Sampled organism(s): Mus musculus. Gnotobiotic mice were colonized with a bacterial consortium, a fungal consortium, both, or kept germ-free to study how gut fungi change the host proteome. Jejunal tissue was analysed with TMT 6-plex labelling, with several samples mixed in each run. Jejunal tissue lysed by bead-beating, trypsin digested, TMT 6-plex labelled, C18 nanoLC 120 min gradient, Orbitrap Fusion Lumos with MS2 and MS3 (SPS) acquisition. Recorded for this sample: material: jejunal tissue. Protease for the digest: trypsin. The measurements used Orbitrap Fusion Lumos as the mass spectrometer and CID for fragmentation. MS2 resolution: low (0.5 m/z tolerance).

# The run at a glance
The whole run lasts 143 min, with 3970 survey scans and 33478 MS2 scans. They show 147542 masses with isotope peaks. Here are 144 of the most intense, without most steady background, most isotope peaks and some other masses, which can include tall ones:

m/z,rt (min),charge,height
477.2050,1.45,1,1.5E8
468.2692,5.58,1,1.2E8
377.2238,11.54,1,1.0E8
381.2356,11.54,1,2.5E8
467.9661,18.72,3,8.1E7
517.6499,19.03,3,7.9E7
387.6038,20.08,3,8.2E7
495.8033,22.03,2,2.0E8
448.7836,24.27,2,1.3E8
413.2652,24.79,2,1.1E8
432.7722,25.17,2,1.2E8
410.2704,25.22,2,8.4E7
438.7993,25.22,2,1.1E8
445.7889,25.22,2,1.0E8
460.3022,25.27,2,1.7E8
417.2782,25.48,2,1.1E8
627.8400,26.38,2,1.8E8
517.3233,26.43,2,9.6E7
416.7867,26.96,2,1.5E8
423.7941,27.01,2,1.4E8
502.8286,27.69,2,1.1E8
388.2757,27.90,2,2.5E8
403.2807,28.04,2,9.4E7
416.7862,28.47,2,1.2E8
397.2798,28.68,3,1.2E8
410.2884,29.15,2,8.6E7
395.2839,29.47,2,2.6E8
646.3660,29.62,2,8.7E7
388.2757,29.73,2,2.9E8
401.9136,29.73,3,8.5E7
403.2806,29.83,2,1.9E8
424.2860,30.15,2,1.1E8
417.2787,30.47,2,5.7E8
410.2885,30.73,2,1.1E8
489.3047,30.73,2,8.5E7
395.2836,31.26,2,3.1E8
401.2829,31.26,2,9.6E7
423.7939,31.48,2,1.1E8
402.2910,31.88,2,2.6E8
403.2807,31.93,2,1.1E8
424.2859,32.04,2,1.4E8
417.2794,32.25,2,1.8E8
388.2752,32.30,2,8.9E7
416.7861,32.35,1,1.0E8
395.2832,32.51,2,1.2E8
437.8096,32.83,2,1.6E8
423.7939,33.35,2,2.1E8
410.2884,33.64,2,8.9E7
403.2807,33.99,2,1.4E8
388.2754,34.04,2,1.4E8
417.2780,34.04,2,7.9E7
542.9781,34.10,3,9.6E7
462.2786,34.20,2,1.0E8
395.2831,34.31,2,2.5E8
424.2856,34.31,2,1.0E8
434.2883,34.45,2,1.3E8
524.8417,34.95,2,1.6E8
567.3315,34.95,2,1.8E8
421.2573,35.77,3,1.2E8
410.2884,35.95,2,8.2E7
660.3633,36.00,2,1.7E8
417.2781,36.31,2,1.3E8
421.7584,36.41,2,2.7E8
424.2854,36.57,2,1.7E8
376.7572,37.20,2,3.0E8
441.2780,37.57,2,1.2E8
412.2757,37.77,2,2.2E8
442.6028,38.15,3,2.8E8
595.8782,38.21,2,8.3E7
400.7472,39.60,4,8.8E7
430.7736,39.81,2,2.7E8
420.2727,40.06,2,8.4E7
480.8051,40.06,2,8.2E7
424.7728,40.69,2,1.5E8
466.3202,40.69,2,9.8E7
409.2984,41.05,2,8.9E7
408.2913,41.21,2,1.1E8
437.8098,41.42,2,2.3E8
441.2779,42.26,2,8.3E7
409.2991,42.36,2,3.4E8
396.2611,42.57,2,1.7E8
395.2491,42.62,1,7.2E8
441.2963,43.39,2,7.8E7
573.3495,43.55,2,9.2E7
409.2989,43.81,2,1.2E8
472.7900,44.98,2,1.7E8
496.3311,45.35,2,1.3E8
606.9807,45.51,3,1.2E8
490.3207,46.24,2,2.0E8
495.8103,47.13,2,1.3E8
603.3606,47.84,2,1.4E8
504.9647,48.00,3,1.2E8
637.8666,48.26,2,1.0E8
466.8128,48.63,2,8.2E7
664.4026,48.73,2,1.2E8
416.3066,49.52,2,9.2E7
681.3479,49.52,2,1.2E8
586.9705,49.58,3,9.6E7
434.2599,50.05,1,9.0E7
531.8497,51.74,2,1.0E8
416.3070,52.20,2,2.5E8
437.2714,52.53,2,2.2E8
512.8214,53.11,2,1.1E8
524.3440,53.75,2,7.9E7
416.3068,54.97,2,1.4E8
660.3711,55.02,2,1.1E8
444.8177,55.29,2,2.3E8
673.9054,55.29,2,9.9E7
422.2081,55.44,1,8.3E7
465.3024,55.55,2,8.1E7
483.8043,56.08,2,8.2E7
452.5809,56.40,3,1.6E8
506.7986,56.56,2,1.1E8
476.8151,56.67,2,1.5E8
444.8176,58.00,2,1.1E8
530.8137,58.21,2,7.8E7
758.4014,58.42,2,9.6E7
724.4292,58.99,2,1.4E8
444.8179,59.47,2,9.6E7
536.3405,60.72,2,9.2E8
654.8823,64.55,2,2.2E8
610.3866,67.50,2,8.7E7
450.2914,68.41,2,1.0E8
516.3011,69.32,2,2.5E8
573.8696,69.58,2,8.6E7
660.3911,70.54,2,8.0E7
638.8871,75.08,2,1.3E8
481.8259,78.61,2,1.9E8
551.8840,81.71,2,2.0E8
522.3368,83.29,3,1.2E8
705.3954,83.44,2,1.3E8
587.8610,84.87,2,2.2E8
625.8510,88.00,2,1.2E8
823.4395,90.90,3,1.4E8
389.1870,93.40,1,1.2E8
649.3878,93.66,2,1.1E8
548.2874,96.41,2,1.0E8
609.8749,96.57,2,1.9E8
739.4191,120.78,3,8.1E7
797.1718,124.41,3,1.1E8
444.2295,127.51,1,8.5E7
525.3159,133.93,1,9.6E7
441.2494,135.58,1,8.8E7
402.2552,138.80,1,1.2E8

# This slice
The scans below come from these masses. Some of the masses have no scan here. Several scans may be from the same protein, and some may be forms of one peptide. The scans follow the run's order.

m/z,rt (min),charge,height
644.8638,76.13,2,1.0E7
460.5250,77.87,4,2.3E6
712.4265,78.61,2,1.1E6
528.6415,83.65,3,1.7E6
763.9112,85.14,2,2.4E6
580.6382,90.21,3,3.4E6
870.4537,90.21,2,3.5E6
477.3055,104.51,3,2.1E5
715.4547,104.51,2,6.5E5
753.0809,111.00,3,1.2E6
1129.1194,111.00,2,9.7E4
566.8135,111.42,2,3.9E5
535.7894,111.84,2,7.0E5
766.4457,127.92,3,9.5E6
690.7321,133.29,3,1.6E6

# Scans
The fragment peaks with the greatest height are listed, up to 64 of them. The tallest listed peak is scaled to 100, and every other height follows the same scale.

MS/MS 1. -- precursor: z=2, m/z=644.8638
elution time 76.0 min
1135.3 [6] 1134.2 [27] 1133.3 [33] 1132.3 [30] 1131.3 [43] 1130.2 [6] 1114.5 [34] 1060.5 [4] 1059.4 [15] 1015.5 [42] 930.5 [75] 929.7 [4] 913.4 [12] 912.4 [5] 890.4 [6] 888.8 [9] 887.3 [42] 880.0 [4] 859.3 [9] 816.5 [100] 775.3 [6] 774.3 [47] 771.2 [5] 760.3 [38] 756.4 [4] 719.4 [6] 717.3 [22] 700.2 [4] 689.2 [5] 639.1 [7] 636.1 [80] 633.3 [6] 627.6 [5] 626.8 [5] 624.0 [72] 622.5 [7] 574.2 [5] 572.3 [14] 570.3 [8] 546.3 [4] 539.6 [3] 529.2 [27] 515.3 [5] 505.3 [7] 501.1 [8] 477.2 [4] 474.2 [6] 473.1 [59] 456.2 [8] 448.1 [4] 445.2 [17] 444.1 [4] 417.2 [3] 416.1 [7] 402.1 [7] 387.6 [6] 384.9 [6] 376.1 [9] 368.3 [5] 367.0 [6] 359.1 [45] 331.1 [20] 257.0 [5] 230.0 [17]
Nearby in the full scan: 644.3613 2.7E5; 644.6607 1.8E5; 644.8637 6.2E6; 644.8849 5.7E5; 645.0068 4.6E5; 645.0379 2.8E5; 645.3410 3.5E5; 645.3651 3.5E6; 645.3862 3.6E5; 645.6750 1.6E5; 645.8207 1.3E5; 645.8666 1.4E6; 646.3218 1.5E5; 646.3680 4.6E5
Fragment matches:
y3: 402.1
y4: 515.3
y5: 572.3
y6: 719.4
y7: 816.5
y8: 930.5
b1: 359.1
b2: 473.1
b3: 570.3
b4: 717.3
b5: 774.3
b6: 887.3
b7: 1015.5
b8: 1114.5
y8-H2O: 912.4
y8-NH3: 913.4
b2-NH3: 456.2
b4-NH3: 700.2
b5-H2O: 756.4
a1: 331.1
a2: 445.2
precursor-H2O++: 636.1
b2 isotope: 474.2
b5 isotope: 775.3
Hits:
- (tmt)-ENPFGIQVR: very high, 99%
Source protein: Sucrase-isomaltase, intestinal (Mgam, A0A571BF69)

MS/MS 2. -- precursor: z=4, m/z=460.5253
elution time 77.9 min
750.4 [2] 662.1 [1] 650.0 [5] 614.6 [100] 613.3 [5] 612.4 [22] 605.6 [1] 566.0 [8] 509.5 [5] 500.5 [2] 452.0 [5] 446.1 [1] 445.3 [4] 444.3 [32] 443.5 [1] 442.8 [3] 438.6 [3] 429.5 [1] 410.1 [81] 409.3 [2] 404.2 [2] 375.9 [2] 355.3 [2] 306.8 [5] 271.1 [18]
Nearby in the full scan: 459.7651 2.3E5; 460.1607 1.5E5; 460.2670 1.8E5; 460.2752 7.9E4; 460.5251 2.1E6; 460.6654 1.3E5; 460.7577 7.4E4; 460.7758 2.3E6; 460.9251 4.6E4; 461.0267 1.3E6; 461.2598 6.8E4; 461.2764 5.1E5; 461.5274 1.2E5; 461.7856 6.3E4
Fragment matches:
y8++: 509.5
y9++: 566.0
y10++: 614.6
y10+++: 410.1
b2: 444.3
b3++: 271.1
b4: 612.4
b2 isotope: 445.3
b4 isotope: 613.3
Hits:
- (tmt)-TLPAPLEHINLHVR: high, 90%
Source protein: Sucrase-isomaltase, intestinal (Mgam, A0A571BF69)

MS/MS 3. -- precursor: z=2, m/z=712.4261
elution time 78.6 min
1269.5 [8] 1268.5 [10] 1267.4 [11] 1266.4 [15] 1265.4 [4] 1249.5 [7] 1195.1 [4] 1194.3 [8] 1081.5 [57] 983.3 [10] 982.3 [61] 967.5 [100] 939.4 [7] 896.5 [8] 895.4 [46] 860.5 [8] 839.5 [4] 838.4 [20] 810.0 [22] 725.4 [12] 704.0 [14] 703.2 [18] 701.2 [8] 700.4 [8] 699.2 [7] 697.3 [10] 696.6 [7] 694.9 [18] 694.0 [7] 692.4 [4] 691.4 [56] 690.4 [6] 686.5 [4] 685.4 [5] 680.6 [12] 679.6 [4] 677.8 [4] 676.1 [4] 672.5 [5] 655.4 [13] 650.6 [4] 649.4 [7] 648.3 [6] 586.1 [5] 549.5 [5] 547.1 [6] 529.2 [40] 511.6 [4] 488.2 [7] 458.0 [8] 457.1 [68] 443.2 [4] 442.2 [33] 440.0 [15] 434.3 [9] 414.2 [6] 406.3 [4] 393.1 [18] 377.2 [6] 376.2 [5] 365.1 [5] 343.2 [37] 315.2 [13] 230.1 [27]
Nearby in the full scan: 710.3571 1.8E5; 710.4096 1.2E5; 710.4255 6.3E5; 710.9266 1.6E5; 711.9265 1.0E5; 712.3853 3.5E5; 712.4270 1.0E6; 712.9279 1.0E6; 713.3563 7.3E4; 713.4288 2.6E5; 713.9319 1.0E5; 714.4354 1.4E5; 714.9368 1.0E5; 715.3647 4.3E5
Fragment matches:
y4: 457.1
y6: 699.2
y8: 895.4
y9: 982.3
y10: 1081.5
b1: 343.2
b2: 442.2
b3: 529.2
b5: 725.4
b6: 838.4
b7: 967.5
b10: 1249.5
y4-NH3: 440.0
a1: 315.2
a2: 414.2
a5: 697.3
precursor-H2O++: 703.2
b2 isotope: 443.2
y4 isotope: 458.0
b6 isotope: 839.5
y8 isotope: 896.5
y9 isotope: 983.3
Hits:
- (tmt)-LVSPVLEPNAR: very high, 99%
Source protein: Sucrase-isomaltase, intestinal (Mgam, A0A571BF69)

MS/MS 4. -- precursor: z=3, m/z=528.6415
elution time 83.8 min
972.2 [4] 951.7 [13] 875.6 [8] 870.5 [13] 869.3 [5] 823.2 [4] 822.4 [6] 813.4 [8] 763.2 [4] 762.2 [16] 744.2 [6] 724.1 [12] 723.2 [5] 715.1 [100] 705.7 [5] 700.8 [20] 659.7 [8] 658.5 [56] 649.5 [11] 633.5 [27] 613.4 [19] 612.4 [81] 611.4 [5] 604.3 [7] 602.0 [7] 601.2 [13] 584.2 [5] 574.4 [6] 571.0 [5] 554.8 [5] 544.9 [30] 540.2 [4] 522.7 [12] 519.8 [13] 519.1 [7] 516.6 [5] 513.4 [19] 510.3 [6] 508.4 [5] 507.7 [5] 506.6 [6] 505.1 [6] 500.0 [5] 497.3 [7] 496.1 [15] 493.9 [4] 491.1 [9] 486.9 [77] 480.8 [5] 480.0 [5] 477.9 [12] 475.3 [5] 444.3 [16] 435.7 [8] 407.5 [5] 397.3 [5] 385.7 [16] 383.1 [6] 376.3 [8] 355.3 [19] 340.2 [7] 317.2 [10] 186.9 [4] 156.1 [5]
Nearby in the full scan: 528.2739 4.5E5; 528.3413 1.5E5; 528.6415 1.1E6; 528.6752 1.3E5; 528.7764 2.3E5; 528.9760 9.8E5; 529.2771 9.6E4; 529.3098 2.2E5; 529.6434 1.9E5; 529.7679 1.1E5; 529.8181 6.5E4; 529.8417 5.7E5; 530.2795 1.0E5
Compared with scan 2, the neutral mass is about 255.17 Da lighter. Shared peaks include scan 2's b2 and b4. Moved by the same mass, divided by the ion's charge: scan 2's y10++ to 486.9 (y8++ here).
Fragment matches:
y1: 156.1
y3: 383.1
y4: 496.1
y5: 633.5
y5++: 317.2
y6: 762.2
y7: 875.6
y8++: 486.9
y10++: 571.0
b2: 444.3
b4: 612.4
b5++: 355.3
b6: 822.4
b7: 951.7
b8++: 544.9
b9++: 601.2
b10++: 658.5
b11++: 715.1
y8-H2O++: 477.9
b10-H2O++: 649.5
a3 or y9-H2O++: 513.4
b4 isotope: 613.4
y6 isotope: 763.2
b6 isotope: 823.2
Hits:
- (tmt)-TLPAPLEHINLH: very high, 99%
Source protein: Sucrase-isomaltase, intestinal (Mgam, A0A571BF69)

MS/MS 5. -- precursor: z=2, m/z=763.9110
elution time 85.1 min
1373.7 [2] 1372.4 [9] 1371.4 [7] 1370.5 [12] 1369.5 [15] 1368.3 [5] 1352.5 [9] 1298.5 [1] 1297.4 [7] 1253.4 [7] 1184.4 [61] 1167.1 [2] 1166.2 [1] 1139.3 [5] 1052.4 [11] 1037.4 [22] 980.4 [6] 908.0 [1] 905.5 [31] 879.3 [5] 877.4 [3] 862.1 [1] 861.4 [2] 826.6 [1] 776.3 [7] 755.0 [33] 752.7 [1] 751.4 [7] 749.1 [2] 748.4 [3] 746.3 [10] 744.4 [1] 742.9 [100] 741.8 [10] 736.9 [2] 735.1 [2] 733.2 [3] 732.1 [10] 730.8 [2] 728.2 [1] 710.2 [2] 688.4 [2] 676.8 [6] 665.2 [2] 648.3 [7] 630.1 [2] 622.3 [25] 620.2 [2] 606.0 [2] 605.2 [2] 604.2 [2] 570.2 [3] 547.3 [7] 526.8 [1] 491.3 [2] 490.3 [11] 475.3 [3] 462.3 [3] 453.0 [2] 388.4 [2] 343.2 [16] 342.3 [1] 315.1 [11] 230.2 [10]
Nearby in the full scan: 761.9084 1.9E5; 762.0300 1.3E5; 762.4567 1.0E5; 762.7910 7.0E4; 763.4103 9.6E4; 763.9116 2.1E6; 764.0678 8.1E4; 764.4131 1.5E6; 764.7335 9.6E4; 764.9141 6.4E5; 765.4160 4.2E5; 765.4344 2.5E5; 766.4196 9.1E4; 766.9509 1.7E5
Fragment matches:
y4: 475.3
y5: 622.3
y6: 751.4
y7: 879.3
y8: 980.4
y9: 1037.4
y10: 1184.4
b1: 343.2
b2: 490.3
b3: 547.3
b4: 648.3
b5: 776.3
b6: 905.5
b7: 1052.4
b8: 1139.3
b9: 1253.4
b10: 1352.5
y5-H2O: 604.2
y7-H2O: 861.4
a1: 315.1
a2: 462.3
a5: 748.4
a6: 877.4
precursor-H2O++: 755.0
b2 isotope: 491.3
Hits:
- (tmt)-IFGTQEFSNVR: very high, 99%
Source protein: Sucrase-isomaltase, intestinal (Mgam, A0A571BF69)

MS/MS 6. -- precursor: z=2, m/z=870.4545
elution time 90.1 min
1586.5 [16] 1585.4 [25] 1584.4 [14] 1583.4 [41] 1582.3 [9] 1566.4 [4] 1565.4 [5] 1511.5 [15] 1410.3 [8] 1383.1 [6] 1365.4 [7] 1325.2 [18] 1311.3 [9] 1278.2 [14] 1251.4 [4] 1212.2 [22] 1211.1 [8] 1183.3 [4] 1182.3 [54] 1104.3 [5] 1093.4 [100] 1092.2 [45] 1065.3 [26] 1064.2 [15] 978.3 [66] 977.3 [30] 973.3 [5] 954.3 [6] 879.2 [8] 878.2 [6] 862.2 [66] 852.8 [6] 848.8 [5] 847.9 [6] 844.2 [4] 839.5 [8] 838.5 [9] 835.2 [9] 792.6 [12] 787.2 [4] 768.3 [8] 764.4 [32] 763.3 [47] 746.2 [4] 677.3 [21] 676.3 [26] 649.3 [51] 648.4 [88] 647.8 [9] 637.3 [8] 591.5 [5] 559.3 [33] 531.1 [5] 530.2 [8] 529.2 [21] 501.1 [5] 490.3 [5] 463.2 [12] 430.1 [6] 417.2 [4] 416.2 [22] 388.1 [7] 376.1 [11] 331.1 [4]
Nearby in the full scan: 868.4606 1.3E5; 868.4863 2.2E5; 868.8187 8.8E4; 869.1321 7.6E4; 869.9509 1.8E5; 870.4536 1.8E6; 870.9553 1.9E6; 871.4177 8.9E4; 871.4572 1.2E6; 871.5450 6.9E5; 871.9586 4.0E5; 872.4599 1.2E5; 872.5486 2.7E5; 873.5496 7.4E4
Fragment matches:
y1: 376.1
y2: 463.2
y4: 648.4
y5: 763.3
y6: 878.2
y7: 1064.2
b2: 416.2
b3: 529.2
b4: 676.3
b6: 977.3
b7: 1092.2
y5-NH3: 746.2
b5-H2O: 844.2
a2: 388.1
a3: 501.1
b2 isotope: 417.2
b3 isotope: 530.2
Hits:
- (tmt)-GELFWDDGQSK(tmt): very high, 99%
Source protein: Sucrase-isomaltase, intestinal (Mgam, A0A571BF69)

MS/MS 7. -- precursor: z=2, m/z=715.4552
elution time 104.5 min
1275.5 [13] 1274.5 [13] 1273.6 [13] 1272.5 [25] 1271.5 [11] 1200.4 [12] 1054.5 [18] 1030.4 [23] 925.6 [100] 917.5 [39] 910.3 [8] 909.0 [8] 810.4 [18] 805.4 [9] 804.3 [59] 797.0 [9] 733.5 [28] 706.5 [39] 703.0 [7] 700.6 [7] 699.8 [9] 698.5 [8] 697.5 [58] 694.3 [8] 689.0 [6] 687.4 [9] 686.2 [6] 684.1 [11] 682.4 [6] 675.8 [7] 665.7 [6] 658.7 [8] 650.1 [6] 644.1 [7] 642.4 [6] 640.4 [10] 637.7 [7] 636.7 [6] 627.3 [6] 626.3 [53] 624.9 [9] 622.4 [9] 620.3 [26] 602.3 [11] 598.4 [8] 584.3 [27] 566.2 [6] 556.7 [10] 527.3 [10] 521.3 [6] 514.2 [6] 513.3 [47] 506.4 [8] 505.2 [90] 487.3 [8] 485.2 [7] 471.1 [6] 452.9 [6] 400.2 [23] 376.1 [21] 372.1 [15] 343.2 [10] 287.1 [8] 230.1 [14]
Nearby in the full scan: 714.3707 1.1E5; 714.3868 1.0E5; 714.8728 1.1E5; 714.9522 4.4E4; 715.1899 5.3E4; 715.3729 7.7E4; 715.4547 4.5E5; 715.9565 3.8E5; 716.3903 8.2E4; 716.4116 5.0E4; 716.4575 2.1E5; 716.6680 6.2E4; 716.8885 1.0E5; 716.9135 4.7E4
Fragment matches:
y1: 376.1
y2: 505.2
y3: 620.3
y4: 733.5
y5: 804.3
y6: 917.5
y7: 1030.4
b1: 287.1
b2: 400.2
b3: 513.3
b4: 626.3
b5: 697.5
b6: 810.4
b7: 925.6
b8: 1054.5
y2-H2O: 487.3
y3-H2O: 602.3
a2: 372.1
a3: 485.2
a4: 598.4
precursor-H2O++: 706.5
y2 isotope: 506.4
b3 isotope: 514.2
b4 isotope: 627.3
b5 isotope: 698.5
y5 isotope: 805.4
Hits:
- (tmt)-GLLIALDEK(tmt): very high, 99%
Source protein: Sucrase-isomaltase, intestinal (Mgam, A0A571BF69)

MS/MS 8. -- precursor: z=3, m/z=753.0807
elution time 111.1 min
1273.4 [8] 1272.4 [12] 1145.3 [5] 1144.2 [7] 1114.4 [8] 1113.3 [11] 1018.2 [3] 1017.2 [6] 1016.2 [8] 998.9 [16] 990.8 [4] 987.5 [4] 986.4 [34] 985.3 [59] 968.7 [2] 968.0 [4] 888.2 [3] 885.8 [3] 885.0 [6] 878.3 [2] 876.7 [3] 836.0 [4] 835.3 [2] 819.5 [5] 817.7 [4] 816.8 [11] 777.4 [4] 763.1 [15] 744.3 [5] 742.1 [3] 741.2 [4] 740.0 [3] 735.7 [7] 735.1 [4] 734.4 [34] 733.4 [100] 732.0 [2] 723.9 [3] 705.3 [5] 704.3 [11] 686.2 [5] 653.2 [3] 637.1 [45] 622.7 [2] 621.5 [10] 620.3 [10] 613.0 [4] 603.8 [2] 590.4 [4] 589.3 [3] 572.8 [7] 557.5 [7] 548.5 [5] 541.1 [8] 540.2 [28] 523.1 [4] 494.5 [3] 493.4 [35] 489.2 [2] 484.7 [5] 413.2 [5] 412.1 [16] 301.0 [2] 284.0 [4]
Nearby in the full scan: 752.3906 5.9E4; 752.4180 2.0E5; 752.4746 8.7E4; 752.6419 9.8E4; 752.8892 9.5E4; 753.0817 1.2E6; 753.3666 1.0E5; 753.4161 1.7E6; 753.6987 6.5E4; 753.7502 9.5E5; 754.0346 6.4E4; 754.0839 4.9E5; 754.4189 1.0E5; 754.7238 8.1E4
Fragment matches:
y6: 704.3
y8: 888.2
y9: 985.3
y9++: 493.4
y10: 1113.3
y11++: 621.5
y13++: 763.1
b4: 620.3
b5: 733.4
b7: 1016.2
b9: 1272.4
b9++: 637.1
b12++: 777.4
b14++: 885.0
b16++: 998.9
y6-H2O: 686.2
y6 isotope: 705.3
b5 isotope: 734.4
y9 isotope: 986.4
b7 isotope: 1017.2
y10 isotope: 1114.4
b9 isotope: 1273.4
Hits:
- (tmt)-GGYILPWQQPALNTNLSR: very high, 99%
Source protein: Sucrase-isomaltase, intestinal (Mgam, A0A571BF69)

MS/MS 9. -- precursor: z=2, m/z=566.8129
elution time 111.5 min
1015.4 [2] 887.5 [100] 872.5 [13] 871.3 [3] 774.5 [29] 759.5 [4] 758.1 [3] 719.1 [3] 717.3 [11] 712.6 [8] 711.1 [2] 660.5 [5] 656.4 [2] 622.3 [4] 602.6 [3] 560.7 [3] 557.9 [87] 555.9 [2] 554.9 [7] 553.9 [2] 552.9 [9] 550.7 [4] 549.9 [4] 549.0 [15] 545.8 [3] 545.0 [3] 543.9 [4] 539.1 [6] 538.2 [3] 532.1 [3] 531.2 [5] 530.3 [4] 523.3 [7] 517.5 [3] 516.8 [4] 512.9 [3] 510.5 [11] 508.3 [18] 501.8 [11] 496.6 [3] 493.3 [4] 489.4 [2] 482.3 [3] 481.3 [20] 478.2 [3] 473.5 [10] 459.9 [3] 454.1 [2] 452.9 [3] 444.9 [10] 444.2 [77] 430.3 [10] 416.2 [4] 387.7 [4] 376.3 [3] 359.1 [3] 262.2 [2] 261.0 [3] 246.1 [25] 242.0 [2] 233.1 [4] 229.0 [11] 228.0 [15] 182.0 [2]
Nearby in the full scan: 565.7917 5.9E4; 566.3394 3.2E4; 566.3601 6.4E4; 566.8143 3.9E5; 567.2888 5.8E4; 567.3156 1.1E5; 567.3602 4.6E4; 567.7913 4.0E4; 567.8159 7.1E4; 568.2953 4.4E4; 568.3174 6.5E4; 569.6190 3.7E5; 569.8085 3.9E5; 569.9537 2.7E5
Compared with scan 1, the neutral mass is about 156.10 Da lighter. Recurring here: that scan's b2, b4 and b6. Shifted by that mass: that scan's y3 to 246.1 (y2 here), y5 to 416.2 (y4 here), y7 to 660.5 (y6 here).
Fragment matches:
y2: 246.1
y4: 416.2
y6: 660.5
b2: 473.5
b4: 717.3
b6: 887.5
y7 or b5: 774.5
precursor-H2O++: 557.9
Hits:
- (tmt)-ENPFGIQV: very high, 98%
Source protein: Sucrase-isomaltase, intestinal (Mgam, A0A571BF69)

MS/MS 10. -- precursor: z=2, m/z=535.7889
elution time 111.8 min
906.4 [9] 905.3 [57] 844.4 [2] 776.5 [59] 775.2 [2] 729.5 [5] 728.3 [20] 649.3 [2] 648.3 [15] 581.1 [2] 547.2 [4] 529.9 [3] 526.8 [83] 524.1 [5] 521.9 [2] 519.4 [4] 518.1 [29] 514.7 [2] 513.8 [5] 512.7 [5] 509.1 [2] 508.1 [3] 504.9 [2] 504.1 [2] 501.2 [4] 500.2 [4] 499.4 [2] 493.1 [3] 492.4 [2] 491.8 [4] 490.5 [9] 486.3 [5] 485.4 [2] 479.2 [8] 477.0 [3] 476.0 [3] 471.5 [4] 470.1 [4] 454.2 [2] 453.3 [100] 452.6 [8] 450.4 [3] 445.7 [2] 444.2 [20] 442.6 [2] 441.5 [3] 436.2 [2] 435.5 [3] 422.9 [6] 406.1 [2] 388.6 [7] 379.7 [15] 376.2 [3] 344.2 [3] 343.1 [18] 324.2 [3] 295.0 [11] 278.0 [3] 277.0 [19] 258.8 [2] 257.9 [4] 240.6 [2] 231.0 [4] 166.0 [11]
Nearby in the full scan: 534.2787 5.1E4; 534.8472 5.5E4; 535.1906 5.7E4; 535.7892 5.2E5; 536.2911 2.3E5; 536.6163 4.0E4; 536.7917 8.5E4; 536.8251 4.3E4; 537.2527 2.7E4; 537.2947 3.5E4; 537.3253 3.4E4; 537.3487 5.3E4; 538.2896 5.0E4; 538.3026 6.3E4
Relative to scan 5, the neutral mass is about 456.24 Da lighter. Shared peaks include scan 5's b1, b2, b3, b4, b5 and b6. Moved by the same mass: scan 5's y5 to 166.0 (y1 here), y6 to 295.0 (y2 here), y8 to 524.1 (y4 here), y10 to 728.3 (y6 here).
Fragment matches:
y1: 166.0
y2: 295.0
y4: 524.1
y6: 728.3
b1: 343.1
b2: 490.5
b3: 547.2
b4: 648.3
b5: 776.5
b6: 905.3
y2-H2O: 277.0
y3-NH3: 406.1
a3: 519.4
precursor-H2O++: 526.8
b4 isotope: 649.3
y6 isotope: 729.5
b6 isotope: 906.4
Hits:
- (tmt)-IFGTQEF: very high, 99%
Source protein: Sucrase-isomaltase, intestinal (Mgam, A0A571BF69)

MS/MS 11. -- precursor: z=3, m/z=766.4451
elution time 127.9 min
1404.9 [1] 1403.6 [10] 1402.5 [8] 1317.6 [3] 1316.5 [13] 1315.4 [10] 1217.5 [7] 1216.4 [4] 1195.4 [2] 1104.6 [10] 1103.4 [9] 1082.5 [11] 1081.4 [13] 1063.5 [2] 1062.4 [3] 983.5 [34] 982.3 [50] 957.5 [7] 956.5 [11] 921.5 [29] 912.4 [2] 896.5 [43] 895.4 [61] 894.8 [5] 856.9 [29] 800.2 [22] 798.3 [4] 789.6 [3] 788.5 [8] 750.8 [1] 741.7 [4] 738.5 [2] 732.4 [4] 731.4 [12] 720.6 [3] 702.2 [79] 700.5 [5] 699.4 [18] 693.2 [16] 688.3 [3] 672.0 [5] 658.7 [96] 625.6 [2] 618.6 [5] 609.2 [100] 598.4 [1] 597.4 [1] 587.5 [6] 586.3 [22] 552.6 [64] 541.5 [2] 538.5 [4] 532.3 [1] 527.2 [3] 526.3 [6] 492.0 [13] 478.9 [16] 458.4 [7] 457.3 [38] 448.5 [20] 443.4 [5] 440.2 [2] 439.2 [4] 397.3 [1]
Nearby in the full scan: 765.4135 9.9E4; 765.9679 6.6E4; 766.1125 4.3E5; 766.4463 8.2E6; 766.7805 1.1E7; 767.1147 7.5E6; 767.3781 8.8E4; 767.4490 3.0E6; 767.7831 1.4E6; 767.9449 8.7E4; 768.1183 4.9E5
Compared with scan 3, the neutral mass is about 873.48 Da heavier. Shared peaks include that scan's y4, y6, y8, y9 and y10. Shifted by that mass: scan 3's b3 to 1402.5 (b11 here).
Fragment matches:
y4: 457.3
y5: 586.3
y6: 699.4
y7: 798.3
y8: 895.4
y8++: 448.5
y9: 982.3
y9++: 492.0
y10: 1081.4
y10++: 541.5
b4: 731.4
b5: 788.5
b7: 956.5
b7++: 478.9
b8: 1103.4
b8++: 552.6
b9++: 609.2
b10++: 658.7
b11: 1402.5
b11++: 702.2
b13++: 800.2
b14++: 856.9
b15++: 921.5
b18++: 1062.4
b11-H2O++ or b11-NH3++: 693.2
y4 isotope: 458.4
y5 isotope: 587.5
y6 isotope: 700.5
b4 isotope: 732.4
b5 isotope: 789.6
y8 isotope: 896.5
b7 isotope: 957.5
y9 isotope: 983.5
Hits:
- (tmt)-QFLLGPAFLVSPVLEPNAR: very high, 99%
Source protein: Sucrase-isomaltase, intestinal (Mgam, A0A571BF69)

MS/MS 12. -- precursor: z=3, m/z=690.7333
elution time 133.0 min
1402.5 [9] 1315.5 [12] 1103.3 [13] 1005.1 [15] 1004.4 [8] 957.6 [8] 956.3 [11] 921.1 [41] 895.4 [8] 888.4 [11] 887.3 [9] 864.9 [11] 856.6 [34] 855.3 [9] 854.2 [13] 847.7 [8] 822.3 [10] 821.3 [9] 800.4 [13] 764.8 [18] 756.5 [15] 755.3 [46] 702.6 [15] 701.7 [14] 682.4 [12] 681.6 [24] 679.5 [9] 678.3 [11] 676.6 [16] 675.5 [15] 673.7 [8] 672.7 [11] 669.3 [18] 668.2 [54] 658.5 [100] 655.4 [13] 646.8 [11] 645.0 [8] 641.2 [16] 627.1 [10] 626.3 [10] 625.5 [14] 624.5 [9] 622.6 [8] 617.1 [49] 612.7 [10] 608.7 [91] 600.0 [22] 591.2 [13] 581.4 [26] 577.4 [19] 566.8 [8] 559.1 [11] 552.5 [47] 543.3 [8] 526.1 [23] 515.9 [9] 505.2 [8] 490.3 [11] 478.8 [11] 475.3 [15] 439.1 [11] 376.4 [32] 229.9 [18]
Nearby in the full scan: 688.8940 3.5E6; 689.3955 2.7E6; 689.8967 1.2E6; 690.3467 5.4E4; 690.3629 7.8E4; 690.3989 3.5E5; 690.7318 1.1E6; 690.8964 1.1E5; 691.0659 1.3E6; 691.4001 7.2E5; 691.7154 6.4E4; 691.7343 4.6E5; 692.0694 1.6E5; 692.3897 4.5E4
Compared with scan 11, this peptide measures about 227.14 Da lighter. Recurring here: that scan's b8++, b10++, b13++, b14++ and b15++. Shifted by that mass: scan 11's y4 to 229.9 (y2 here), y8 to 668.2 (y6 here), y9 to 755.3 (y7 here), y10 to 854.2 (y8 here).
Fragment matches:
y2: 229.9
y6: 668.2
y7: 755.3
y8: 854.2
b2: 505.2
b8++: 552.5
b9++: 608.7
b10: 1315.5
b10++: 658.5
b11++: 701.7
b13++: 800.4
b14++: 856.6
b15++: 921.1
b8-H2O++: 543.3
b9-H2O++: 600.0
y6 isotope: 669.3
y7 isotope: 756.5
y8 isotope: 855.3
Hits:
- (tmt)-QFLLGPAFLVSPVLEPN: high, 90%
Source protein: Sucrase-isomaltase, intestinal (Mgam, A0A571BF69)

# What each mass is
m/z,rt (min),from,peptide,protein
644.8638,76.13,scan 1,(tmt)-ENPFGIQVR,Mgam
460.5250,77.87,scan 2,(tmt)-TLPAPLEHINLHVR,Mgam
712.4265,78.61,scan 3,(tmt)-LVSPVLEPNAR,Mgam
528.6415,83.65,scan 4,(tmt)-TLPAPLEHINLH,Mgam
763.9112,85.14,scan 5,(tmt)-IFGTQEFSNVR,Mgam
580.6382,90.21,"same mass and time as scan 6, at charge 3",(tmt)-GELFWDDGQSK(tmt),Mgam
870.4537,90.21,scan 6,(tmt)-GELFWDDGQSK(tmt),Mgam
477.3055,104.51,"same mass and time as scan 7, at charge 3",(tmt)-GLLIALDEK(tmt),Mgam
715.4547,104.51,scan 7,(tmt)-GLLIALDEK(tmt),Mgam
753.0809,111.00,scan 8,(tmt)-GGYILPWQQPALNTNLSR,Mgam
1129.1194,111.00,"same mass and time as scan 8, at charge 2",(tmt)-GGYILPWQQPALNTNLSR,Mgam
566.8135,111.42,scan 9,(tmt)-ENPFGIQV,Mgam
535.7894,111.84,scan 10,(tmt)-IFGTQEF,Mgam
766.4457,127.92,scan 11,(tmt)-QFLLGPAFLVSPVLEPNAR,Mgam
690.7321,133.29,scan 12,(tmt)-QFLLGPAFLVSPVLEPN,Mgam

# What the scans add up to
- Scans 1, 2, 3, 4, 5, 6, 7, 8, 9, 10, 11 and 12: 12 peptides of Sucrase-isomaltase, intestinal (Mgam, A0A571BF69). These scans cover residues 1627-1645, 1672-1703, 1708-1716, 1721-1731, 1773-1783 and 1958-1966 of its 3616 residues.